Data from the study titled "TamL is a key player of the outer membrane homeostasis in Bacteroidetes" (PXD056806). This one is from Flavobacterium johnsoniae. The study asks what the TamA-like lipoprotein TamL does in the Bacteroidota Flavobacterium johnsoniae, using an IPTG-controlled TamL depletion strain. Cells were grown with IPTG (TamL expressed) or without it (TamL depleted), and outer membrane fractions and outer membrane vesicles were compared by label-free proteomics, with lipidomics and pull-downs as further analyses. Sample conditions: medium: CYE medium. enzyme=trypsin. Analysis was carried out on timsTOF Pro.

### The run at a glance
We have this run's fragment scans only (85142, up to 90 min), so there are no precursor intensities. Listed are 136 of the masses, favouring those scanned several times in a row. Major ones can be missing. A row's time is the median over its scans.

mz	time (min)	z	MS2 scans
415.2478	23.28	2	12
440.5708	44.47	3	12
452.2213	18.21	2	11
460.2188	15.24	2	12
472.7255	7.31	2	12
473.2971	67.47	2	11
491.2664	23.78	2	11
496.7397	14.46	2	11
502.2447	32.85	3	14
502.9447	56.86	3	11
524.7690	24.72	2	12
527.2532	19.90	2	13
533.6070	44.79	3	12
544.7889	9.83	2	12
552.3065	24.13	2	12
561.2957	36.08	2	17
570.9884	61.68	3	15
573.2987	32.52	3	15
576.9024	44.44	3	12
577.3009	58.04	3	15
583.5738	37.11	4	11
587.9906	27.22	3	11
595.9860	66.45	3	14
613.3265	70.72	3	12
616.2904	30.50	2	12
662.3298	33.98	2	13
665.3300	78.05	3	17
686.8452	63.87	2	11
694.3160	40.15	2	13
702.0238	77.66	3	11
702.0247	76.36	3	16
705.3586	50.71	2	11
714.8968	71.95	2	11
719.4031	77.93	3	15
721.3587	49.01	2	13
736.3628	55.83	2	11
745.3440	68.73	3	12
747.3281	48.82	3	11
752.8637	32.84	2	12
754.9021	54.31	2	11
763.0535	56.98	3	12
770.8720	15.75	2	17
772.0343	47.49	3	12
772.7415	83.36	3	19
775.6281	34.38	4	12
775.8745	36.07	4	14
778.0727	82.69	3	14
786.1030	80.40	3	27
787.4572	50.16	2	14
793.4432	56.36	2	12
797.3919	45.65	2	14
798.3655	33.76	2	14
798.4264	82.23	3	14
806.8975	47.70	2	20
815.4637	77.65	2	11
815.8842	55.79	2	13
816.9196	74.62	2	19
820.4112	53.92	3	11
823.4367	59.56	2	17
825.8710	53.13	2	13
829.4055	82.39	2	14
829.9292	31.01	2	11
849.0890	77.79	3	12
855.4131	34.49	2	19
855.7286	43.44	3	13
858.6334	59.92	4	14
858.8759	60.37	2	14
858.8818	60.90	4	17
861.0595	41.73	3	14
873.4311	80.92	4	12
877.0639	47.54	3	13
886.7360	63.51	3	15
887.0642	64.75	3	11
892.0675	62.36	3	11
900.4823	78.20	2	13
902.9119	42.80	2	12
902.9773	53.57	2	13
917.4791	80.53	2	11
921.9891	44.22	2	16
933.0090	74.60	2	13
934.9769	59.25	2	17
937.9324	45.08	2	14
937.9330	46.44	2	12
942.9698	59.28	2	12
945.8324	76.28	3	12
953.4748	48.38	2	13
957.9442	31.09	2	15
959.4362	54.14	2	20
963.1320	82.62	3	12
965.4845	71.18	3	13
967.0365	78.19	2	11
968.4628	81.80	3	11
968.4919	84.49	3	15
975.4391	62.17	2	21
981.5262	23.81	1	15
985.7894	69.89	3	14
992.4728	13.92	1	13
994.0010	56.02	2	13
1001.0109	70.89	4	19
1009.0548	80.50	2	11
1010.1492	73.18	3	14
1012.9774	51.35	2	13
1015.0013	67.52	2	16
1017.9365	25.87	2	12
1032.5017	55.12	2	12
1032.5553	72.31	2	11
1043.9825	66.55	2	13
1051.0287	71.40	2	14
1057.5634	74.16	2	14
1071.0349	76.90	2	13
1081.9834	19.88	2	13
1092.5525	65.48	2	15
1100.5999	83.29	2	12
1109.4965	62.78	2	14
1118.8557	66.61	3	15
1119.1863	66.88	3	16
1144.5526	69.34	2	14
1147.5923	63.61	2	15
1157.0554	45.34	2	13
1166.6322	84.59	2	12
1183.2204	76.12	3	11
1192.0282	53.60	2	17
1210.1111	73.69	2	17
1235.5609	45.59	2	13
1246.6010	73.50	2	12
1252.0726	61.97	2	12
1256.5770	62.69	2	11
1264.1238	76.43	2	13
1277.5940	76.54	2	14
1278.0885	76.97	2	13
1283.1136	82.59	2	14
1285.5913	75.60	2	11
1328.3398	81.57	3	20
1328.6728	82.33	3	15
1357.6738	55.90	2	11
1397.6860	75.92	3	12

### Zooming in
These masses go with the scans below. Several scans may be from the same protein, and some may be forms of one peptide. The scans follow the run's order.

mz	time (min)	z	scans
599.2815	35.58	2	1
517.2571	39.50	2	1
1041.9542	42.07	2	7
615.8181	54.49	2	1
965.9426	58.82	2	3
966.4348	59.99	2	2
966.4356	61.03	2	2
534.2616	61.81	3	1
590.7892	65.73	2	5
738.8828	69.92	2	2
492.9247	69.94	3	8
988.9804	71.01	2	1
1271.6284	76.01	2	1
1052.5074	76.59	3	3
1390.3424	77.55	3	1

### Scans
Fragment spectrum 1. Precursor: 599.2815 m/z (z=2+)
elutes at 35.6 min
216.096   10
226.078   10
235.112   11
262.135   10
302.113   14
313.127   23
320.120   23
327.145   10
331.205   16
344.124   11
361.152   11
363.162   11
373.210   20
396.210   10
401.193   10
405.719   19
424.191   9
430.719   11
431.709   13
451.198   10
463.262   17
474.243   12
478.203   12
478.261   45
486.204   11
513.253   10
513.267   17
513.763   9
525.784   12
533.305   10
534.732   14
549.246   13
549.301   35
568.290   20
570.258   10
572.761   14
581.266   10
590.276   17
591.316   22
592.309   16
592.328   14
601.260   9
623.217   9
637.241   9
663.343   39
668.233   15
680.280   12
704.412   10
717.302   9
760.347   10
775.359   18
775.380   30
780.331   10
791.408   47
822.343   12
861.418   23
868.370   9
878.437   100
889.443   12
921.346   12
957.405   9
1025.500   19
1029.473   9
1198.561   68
Proposed peptide: GDFSQNAFSPK [firm, 99%]
Peaks accounted for: b3-H2O (302.113) | b3 (320.120) | internal FSQ (363.162) | y7²⁺ (396.210) | y8-H2O²⁺ (430.719) | y4 (478.261) | y9²⁺ (513.253) | y5 (549.301) | precursor-H2O²⁺ (590.276) | y6 (663.343) | y7 (791.408) | y8-NH3 (861.418) | y8 (878.437) | y9 (1025.500)

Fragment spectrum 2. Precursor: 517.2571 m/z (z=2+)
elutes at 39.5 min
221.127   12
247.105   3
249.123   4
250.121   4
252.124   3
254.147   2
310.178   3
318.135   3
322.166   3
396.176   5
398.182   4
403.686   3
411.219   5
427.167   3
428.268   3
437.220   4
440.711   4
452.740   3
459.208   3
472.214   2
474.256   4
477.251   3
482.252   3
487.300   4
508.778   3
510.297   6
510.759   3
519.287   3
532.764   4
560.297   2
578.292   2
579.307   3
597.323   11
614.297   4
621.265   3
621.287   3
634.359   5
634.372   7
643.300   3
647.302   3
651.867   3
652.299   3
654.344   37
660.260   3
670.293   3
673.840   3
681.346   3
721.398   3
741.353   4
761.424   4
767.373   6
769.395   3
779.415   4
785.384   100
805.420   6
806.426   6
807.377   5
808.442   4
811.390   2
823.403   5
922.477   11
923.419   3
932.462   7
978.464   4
Proposed peptide: TFMGSVTYK [firm, 99%]
Peaks accounted for: a2 (221.127) | b2 (249.123) | y2 (310.178) | y3 (411.219) | y4 (510.297) | y5-H2O (579.307) | y5 (597.323) | y6 (654.344) | y7-H2O (767.373) | y7 (785.384) | y8 (932.462)

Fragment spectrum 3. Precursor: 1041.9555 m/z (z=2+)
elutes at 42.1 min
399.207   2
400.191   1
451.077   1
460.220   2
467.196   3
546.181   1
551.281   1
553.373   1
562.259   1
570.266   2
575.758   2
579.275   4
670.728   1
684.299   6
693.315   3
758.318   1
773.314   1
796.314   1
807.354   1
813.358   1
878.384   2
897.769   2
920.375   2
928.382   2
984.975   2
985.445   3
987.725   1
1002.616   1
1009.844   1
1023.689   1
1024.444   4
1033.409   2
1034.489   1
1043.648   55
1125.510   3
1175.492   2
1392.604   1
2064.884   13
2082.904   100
Proposed peptide: LNTSYNNTNTFQ(+0.98)DYGSSR [tentative, 55%]; or LNTSYNNTN(+0.98)TFQDYGSSR [speculative, 25%]
Same sequence; the site is what is uncertain.
Peaks accounted for (top candidate): a5 (551.281) | b5 (579.275) | y6 (684.299) | b6 (693.315) | y7-NH3 (796.314) | b7 (807.354) | y16²⁺ (928.382) | y10 (1175.492)

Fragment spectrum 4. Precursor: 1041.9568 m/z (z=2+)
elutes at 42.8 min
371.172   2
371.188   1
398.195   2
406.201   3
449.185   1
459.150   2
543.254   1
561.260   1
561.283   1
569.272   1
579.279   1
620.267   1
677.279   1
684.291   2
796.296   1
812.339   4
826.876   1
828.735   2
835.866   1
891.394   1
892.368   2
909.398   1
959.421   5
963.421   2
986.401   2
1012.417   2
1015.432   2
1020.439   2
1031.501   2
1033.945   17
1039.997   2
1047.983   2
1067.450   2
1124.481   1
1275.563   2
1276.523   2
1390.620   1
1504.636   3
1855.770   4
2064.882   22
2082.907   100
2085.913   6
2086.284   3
Proposed peptide: LNTSYN(+0.98)NTNTFQDYGSSR [good, 85%]
Peaks accounted for: y4 (406.201) | b5-H2O (561.260) | y5 (569.272) | b5 (579.279) | b6-NH3 (677.279) | y6 (684.291) | y7 (812.339) | b8-H2O (891.394) | b8-NH3 (892.368) | b8 (909.398) | y8 (959.421) | b10 (1124.481) | y11 (1275.563) | y13 (1504.636) | y16 (1855.770) | precursor (2082.907)

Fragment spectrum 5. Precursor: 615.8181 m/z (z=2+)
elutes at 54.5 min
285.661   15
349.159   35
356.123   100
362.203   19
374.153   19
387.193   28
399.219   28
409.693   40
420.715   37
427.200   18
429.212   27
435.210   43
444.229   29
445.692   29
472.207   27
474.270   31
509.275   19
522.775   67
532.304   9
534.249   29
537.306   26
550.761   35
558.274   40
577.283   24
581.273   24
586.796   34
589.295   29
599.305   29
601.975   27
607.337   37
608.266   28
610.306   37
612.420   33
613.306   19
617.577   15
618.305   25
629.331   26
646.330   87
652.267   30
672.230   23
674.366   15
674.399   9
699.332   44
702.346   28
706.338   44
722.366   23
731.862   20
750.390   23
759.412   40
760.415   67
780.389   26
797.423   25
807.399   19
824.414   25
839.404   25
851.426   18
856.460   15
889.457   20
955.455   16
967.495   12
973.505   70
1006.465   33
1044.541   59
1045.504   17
Proposed peptide: WADVIHFTNK [firm, 99%]
Peaks accounted for: y3 (362.203) | y4 (509.275) | y9²⁺ (522.775) | b9-NH3²⁺ (534.249) | y5 (646.330) | b6 (722.366) | y6 (759.412) | b7-H2O (851.426) | y8 (973.505) | y9 (1044.541)

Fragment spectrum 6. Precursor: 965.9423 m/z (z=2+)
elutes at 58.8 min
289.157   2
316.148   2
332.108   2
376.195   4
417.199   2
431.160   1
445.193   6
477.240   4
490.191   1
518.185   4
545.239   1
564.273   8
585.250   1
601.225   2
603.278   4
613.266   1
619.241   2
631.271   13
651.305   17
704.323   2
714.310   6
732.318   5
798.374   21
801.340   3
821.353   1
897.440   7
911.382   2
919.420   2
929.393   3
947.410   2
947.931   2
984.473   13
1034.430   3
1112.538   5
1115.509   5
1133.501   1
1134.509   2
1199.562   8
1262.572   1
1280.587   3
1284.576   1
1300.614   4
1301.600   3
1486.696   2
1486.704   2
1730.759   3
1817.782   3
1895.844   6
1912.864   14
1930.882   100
Proposed peptide: ISDEWTSQSVFSSTSNR [firm, 99%]
Peaks accounted for: y2 (289.157) | b3 (316.148) | internal SDE (332.108) | y3 (376.195) | a4 (417.199) | b4 (445.193) | y4 (477.240) | internal SDEW (518.185) | y5 (564.273) | a5 (603.278) | b5-H2O (613.266) | b5 (631.271) | y6 (651.305) | a6 (704.323) | b6-H2O (714.310) | b6 (732.318) | y7 (798.374) | b7-H2O (801.340) | y8 (897.440) | a8 (919.420) | b8-H2O (929.393) | b8 (947.410) | y9 (984.473) | b9 (1034.430) | y10 (1112.538) | b10-H2O (1115.509) | b10 (1133.501) | b10 M+1 (1134.509) | y11 (1199.562) | b11-H2O (1262.572) | b11 (1280.587) | y12 (1300.614) | y13 (1486.696) | y15 (1730.759) | y16 (1817.782) | precursor (1930.882)

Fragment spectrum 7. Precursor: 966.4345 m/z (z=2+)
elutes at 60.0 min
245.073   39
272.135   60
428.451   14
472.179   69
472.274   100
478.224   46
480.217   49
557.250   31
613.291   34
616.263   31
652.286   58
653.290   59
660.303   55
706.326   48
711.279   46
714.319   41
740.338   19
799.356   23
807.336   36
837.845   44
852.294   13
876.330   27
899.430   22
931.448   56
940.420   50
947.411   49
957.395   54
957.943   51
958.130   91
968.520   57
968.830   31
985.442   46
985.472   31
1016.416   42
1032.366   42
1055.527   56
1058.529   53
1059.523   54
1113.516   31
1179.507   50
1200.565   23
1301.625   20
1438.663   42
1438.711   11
Compared with scan 6, this peptide measures about 0.98 Da heavier. Shared peaks include scan 6's b8. Shifted by that mass: that scan's y4 to 478.224, y6 to 652.286, y7 to 799.356, y9 to 985.472, y10 to 1113.516.
Proposed peptide: ISDEWTSQSVFSSTSN(+0.98)R [fair, 65%]
Peaks accounted for: y2-H2O (272.135) | y4 (478.224) | y6 (652.286) | b6-H2O (714.319) | y7 (799.356) | b8 (947.411) | y9 (985.472) | b9-H2O (1016.416) | y10 (1113.516) | y11 (1200.565)

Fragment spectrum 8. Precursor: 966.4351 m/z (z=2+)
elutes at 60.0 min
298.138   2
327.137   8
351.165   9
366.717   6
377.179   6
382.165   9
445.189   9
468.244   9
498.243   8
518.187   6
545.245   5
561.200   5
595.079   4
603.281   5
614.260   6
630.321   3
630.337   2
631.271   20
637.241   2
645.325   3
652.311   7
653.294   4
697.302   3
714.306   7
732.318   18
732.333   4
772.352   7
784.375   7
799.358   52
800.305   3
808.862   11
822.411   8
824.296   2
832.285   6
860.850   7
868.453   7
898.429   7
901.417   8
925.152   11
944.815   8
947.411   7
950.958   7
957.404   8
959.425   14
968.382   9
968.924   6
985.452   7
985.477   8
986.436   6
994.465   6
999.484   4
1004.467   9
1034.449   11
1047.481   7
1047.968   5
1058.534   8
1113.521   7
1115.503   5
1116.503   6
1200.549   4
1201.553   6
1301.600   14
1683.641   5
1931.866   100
Compared with scan 6, this peptide measures about 0.99 Da heavier. Recurring here: that scan's b4, b5, b6, b8 and b9. Moved by the same mass: that scan's y3 to 377.179, y7 to 799.358, y8 to 898.429, y9 to 985.452, y10 to 1113.521.
Proposed peptide: ISDEWTSQSVFSSTSN(+0.98)R [good, 95%]
Peaks accounted for: b3-H2O (298.138) | y3 (377.179) | b4 (445.189) | internal SDEW (518.187) | a5 (603.281) | b5 (631.271) | b6-H2O (714.306) | b6 (732.318) | y7 (799.358) | y14²⁺ (808.862) | y8 (898.429) | b8 (947.411) | y9 (985.452) | b9 (1034.449) | y10 (1113.521) | b10-H2O (1115.503) | b10-NH3 (1116.503) | y11 (1200.549) | y12 (1301.600) | precursor (1931.866)

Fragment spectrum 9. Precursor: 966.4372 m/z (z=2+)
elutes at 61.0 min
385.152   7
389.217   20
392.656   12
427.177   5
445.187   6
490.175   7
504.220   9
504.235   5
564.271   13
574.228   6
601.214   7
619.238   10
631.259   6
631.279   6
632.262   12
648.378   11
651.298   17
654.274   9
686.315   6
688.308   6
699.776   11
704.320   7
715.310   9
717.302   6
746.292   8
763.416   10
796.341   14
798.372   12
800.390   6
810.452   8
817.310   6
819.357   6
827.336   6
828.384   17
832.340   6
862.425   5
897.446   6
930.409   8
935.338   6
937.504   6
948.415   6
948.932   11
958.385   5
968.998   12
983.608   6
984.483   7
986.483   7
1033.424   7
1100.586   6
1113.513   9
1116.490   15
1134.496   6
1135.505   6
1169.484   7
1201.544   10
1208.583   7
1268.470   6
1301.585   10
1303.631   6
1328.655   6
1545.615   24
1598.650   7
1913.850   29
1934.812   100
The same precursor as scan 8. A modification may sit on another residue here, which would move the fragments between the two sites. Recurring here: scan 8's b4, b5, y10 and y12.
Proposed peptide: ISDEWTSQ(+0.98)SVFSSTSNR [firm, 99%]
Peaks accounted for: b4-H2O (427.177) | b4 (445.187) | y5 (564.271) | b5 (631.279) | y6 (651.298) | y7 (798.372) | b7 (819.357) | y8 (897.446) | y9 (984.483) | y10 (1113.513) | b10-H2O (1116.490) | b10 (1134.496) | b10 M+1 (1135.505) | y12 (1301.585)

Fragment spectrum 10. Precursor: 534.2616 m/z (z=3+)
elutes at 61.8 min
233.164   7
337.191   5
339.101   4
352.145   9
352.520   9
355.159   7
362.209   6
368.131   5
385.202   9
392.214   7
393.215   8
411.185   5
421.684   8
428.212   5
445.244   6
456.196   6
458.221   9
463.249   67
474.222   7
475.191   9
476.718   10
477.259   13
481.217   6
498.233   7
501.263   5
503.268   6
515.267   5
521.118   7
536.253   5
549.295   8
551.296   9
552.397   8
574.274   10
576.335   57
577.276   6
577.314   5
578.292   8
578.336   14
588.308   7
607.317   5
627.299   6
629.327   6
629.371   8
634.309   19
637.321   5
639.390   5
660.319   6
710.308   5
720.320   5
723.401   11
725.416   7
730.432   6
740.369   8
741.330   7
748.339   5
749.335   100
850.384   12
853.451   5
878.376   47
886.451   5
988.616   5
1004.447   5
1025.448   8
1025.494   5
Proposed peptide: RSFWGDEFITNTK [firm, 99%]
Peaks accounted for: internal FIT (362.209) | y4-H2O (445.244) | y4 (463.249) | y5 (576.335) | b5 (634.309) | y6 (723.401) | b6 (749.335) | a7 (850.384) | b7 (878.376) | b8 (1025.448)

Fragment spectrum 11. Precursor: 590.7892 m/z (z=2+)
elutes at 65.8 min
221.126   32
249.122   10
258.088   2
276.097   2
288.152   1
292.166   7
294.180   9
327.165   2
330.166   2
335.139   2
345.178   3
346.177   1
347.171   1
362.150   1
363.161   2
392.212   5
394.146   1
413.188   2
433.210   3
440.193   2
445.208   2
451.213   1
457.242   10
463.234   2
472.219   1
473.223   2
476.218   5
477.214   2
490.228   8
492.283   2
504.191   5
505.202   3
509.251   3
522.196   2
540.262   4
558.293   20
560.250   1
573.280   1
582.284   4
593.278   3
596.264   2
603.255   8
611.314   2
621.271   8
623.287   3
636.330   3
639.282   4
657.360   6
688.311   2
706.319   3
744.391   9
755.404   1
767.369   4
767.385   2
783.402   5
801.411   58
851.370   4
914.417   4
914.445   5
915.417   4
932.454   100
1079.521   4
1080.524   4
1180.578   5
Relative to scan 2, this peptide measures about 147.06 Da heavier. Recurring here: that scan's b2. Shifted by that mass: that scan's y2 to 457.242 (y3 here), y3 to 558.293 (y4 here), y4 to 657.360 (y5 here), y5 to 744.391 (y6 here), y6 to 801.411 (y7 here).
Proposed peptide: TFMGSVTYKF [firm, 99%]
Peaks accounted for: a2 (221.126) | b2 (249.122) | internal YK (292.166) | y2 (294.180) | internal GSVT (345.178) | b3-H2O (362.150) | y3 (457.242) | internal VTYK (492.283) | y9²⁺ (540.262) | y4 (558.293) | b6 (623.287) | y5 (657.360) | b7-H2O (706.319) | y6 (744.391) | y7-H2O (783.402) | y7 (801.411) | y8-H2O (914.445) | y8-NH3 (915.417) | y8 (932.454) | y9 (1079.521) | y9 M+1 (1080.524)

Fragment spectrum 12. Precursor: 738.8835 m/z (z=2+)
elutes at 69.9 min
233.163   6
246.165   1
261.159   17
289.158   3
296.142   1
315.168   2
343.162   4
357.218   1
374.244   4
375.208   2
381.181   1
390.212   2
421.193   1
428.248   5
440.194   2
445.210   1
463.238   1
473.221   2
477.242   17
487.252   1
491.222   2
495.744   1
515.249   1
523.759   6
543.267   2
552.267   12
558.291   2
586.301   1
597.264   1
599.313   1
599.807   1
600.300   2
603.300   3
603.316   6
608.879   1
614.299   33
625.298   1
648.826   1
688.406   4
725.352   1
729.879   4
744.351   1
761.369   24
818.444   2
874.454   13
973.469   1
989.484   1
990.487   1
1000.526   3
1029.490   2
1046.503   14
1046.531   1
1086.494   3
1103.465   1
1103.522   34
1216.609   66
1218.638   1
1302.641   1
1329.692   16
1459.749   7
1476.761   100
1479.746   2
Proposed peptide: FLIGGDLFHSTNR [firm, 99%]
Peaks accounted for: a2 (233.163) | b2 (261.159) | y2 (289.158) | internal IGGD (343.162) | b3 (374.244) | y3 (390.212) | y4 (477.242) | y9-NH3²⁺ (515.249) | y9²⁺ (523.759) | y10-H2O²⁺ (543.267) | y10²⁺ (552.267) | y11-H2O²⁺ (599.807) | y11-NH3²⁺ (600.300) | b6 (603.316) | y5 (614.299) | precursor-H2O²⁺ (729.879) | y6-NH3 (744.351) | y6 (761.369) | y7 (874.454) | y8 (989.484) | y8 M+1 (990.487) | b9 (1000.526) | y9-NH3 (1029.490) | y9 (1046.503) | y10-NH3 (1086.494) | y10 (1103.522) | y11 (1216.609) | b12 (1302.641) | y12 (1329.692) | precursor (1476.761)

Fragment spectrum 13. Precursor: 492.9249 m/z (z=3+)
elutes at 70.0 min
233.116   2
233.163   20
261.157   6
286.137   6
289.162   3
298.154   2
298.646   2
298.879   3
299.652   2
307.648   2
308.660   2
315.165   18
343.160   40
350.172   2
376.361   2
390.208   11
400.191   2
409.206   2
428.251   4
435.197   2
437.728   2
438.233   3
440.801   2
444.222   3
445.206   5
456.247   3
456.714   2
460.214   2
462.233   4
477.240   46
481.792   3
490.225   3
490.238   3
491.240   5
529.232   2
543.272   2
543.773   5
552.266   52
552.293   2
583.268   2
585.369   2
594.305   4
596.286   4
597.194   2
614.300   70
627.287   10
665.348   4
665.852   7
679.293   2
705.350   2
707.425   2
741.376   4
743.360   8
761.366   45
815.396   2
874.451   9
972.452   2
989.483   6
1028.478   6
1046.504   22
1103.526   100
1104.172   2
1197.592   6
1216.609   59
Same neutral mass as scan 12, in a different charge state and at about the same time. Recurring here: scan 12's y5, y6, y7, y8, y9, y10, y10²⁺ and y11.
Proposed peptide: FLIGGDLFHSTNR [firm, 99%]
Peaks accounted for: a2 (233.163) | b2 (261.157) | internal GDL (286.137) | y2 (289.162) | y5-H2O²⁺ (298.646) | y5²⁺ (307.648) | internal IGGD (343.160) | y3 (390.208) | y7²⁺ (437.728) | y4-NH3 (460.214) | y4 (477.240) | y10²⁺ (552.266) | y5-H2O (596.286) | y5 (614.300) | y12²⁺ (665.348) | y6-H2O (743.360) | y6 (761.366) | y7 (874.451) | y8-NH3 (972.452) | y8 (989.483) | y9-H2O (1028.478) | y9 (1046.504) | y10 (1103.526) | y11 (1216.609)

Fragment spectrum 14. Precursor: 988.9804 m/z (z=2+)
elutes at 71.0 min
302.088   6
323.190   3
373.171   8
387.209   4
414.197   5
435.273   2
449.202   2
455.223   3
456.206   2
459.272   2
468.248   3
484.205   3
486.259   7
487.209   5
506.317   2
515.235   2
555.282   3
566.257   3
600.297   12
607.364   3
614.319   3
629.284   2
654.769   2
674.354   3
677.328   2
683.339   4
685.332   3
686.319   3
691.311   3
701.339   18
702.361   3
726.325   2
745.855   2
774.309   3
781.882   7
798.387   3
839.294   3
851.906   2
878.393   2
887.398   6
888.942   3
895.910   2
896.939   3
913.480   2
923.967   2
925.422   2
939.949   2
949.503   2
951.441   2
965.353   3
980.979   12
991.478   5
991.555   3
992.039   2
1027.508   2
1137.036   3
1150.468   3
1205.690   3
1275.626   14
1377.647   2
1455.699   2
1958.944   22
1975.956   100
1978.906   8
Proposed peptide: VSADINTPLNDDNTALFR at M+1 [fair, 65%]; or VSADINTPLN(+0.98)DDNTALFR [speculative, 20%]
The extra dalton could be deamidation or an isotope peak.
Peaks accounted for (top candidate): b4 (373.171) | internal ADIN (414.197) | y3 (435.273) | b5-H2O (468.248) | b5 (486.259) | y4 (506.317) | b6 (600.297) | y5 (607.364) | b7-H2O (683.339) | b7 (701.339) | y13²⁺ (745.855) | b8 (798.387) | y8 (951.441) | y11 (1275.626) | precursor (1975.956)

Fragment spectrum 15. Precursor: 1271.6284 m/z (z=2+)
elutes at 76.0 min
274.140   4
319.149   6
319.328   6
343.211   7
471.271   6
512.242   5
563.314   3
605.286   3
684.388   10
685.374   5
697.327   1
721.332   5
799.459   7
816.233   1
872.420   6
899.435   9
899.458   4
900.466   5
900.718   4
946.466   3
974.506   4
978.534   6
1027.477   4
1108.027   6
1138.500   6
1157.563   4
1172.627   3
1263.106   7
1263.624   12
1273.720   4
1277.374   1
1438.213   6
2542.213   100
Proposed peptide: VNNLTDELYFNGYTTINVQAPR [tentative, 60%]
Peaks accounted for: y3 (343.211) | y4 (471.271) | y6 (684.388) | b8 (899.458) | precursor-NH3²⁺ (1263.106)

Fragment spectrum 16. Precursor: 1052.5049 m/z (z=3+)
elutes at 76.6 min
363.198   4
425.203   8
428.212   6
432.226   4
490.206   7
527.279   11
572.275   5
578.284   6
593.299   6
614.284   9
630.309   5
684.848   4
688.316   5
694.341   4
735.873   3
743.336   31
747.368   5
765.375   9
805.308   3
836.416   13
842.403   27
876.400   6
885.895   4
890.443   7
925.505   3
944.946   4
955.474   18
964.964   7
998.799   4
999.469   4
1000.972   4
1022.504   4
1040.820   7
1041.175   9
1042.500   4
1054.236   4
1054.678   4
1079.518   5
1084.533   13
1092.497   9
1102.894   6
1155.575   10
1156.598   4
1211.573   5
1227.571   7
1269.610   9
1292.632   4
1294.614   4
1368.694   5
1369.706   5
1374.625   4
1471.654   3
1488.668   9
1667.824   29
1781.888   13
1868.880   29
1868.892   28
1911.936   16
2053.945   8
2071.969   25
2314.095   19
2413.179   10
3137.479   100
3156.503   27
Proposed peptide: IGYTGTTAAYNNFNPTTVNAELVNGFDYK [firm, 99%]
Peaks accounted for: y3 (425.203) | internal NAEL (428.212) | internal NNFN (490.206) | y4 (572.275) | y10²⁺ (578.284) | b6 (593.299) | y12²⁺ (684.848) | b7 (694.341) | y6 (743.336) | b8-H2O (747.368) | b8 (765.375) | b9 (836.416) | y7 (842.403) | y8 (955.474) | y17²⁺ (964.964) | b10 (999.469) | y9 (1084.533) | y10 (1155.575) | b12 (1227.571) | y11 (1269.610) | y12 (1368.694) | y12 M+1 (1369.706) | b13 (1374.625) | b14-NH3 (1471.654) | b14 (1488.668) | y15 (1667.824) | y16 (1781.888) | b18-H2O (1868.880) | y17-NH3 (1911.936) | b20-H2O (2053.945) | b20 (2071.969) | b22 (2314.095) | b23 (2413.179)

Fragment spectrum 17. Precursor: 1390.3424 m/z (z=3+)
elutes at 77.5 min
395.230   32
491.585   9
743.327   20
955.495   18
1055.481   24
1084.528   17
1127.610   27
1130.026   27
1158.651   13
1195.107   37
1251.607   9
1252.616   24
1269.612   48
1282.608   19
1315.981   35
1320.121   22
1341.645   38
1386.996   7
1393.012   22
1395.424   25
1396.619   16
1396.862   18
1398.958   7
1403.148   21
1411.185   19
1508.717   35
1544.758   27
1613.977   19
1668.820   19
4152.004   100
Compared with scan 16, this peptide measures about 1013.51 Da heavier. Shared peaks include scan 16's y6, y8, y9 and y11.
Proposed peptide: LLPNGEFDKIGYTGTTAAYNNFNPTTVNAELVNGFDYK [tentative, 60%]
Peaks accounted for: y6 (743.327) | y8 (955.495) | y9 (1084.528) | b10 (1127.610) | b23²⁺ (1251.607) | y11 (1269.612) | y35³⁺ (1282.608) | b25-H2O²⁺ (1341.645) | y26-NH3²⁺ (1403.148)

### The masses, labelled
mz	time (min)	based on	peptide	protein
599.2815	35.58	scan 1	GDFSQNAFSPK	TonB-dependent siderophore receptor (A5FC34)
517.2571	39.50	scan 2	TFMGSVTYK	TonB-dependent siderophore receptor (A5FC34)
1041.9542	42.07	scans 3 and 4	LNTSYN(+0.98)NTNTFQDYGSSR	TonB-dependent siderophore receptor (A5FC34)
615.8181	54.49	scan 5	WADVIHFTNK	peptide-methionine (R)-S-oxide reductase (A0A1M5PAI6)
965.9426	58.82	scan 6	ISDEWTSQSVFSSTSNR	TonB-dependent siderophore receptor (A5FC34)
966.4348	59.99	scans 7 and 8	ISDEWTSQSVFSSTSN(+0.98)R	TonB-dependent siderophore receptor (A5FC34)
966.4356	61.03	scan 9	ISDEWTSQ(+0.98)SVFSSTSNR	TonB-dependent siderophore receptor (A5FC34)
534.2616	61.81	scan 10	RSFWGDEFITNTK	TonB-dependent siderophore receptor (A5FC34)
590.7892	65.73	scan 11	TFMGSVTYKF	TonB-dependent siderophore receptor (A5FC34)
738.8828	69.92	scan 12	FLIGGDLFHSTNR	TonB-dependent siderophore receptor (A5FC34)
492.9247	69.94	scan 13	FLIGGDLFHSTNR	TonB-dependent siderophore receptor (A5FC34)
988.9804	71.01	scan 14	VSADINTPLNDDNTALFR at M+1 (uncertain)	TonB-dependent siderophore receptor (A5FC34)
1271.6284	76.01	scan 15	VNNLTDELYFNGYTTINVQAPR (uncertain)	TonB-dependent siderophore receptor (A5FC34), if the peptide is right
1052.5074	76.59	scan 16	IGYTGTTAAYNNFNPTTVNAELVNGFDYK	TonB-dependent siderophore receptor (A5FC34)
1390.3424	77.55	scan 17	LLPNGEFDKIGYTGTTAAYNNFNPTTVNAELVNGFDYK (uncertain)	TonB-dependent siderophore receptor (A5FC34), if the peptide is right

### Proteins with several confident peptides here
- Scans 1, 2, 3, 4, 6, 8, 9, 10, 11, 12, 13, 14 and 16: 9 peptides of TonB-dependent siderophore receptor (Fjoh_4221, A5FC34). These scans cover residues 267-302, 362-374, 386-402, 452-464, 478-506, 554-564 and 786-795 of its 795 residues. Scans 7, 15 and 17 may belong here too.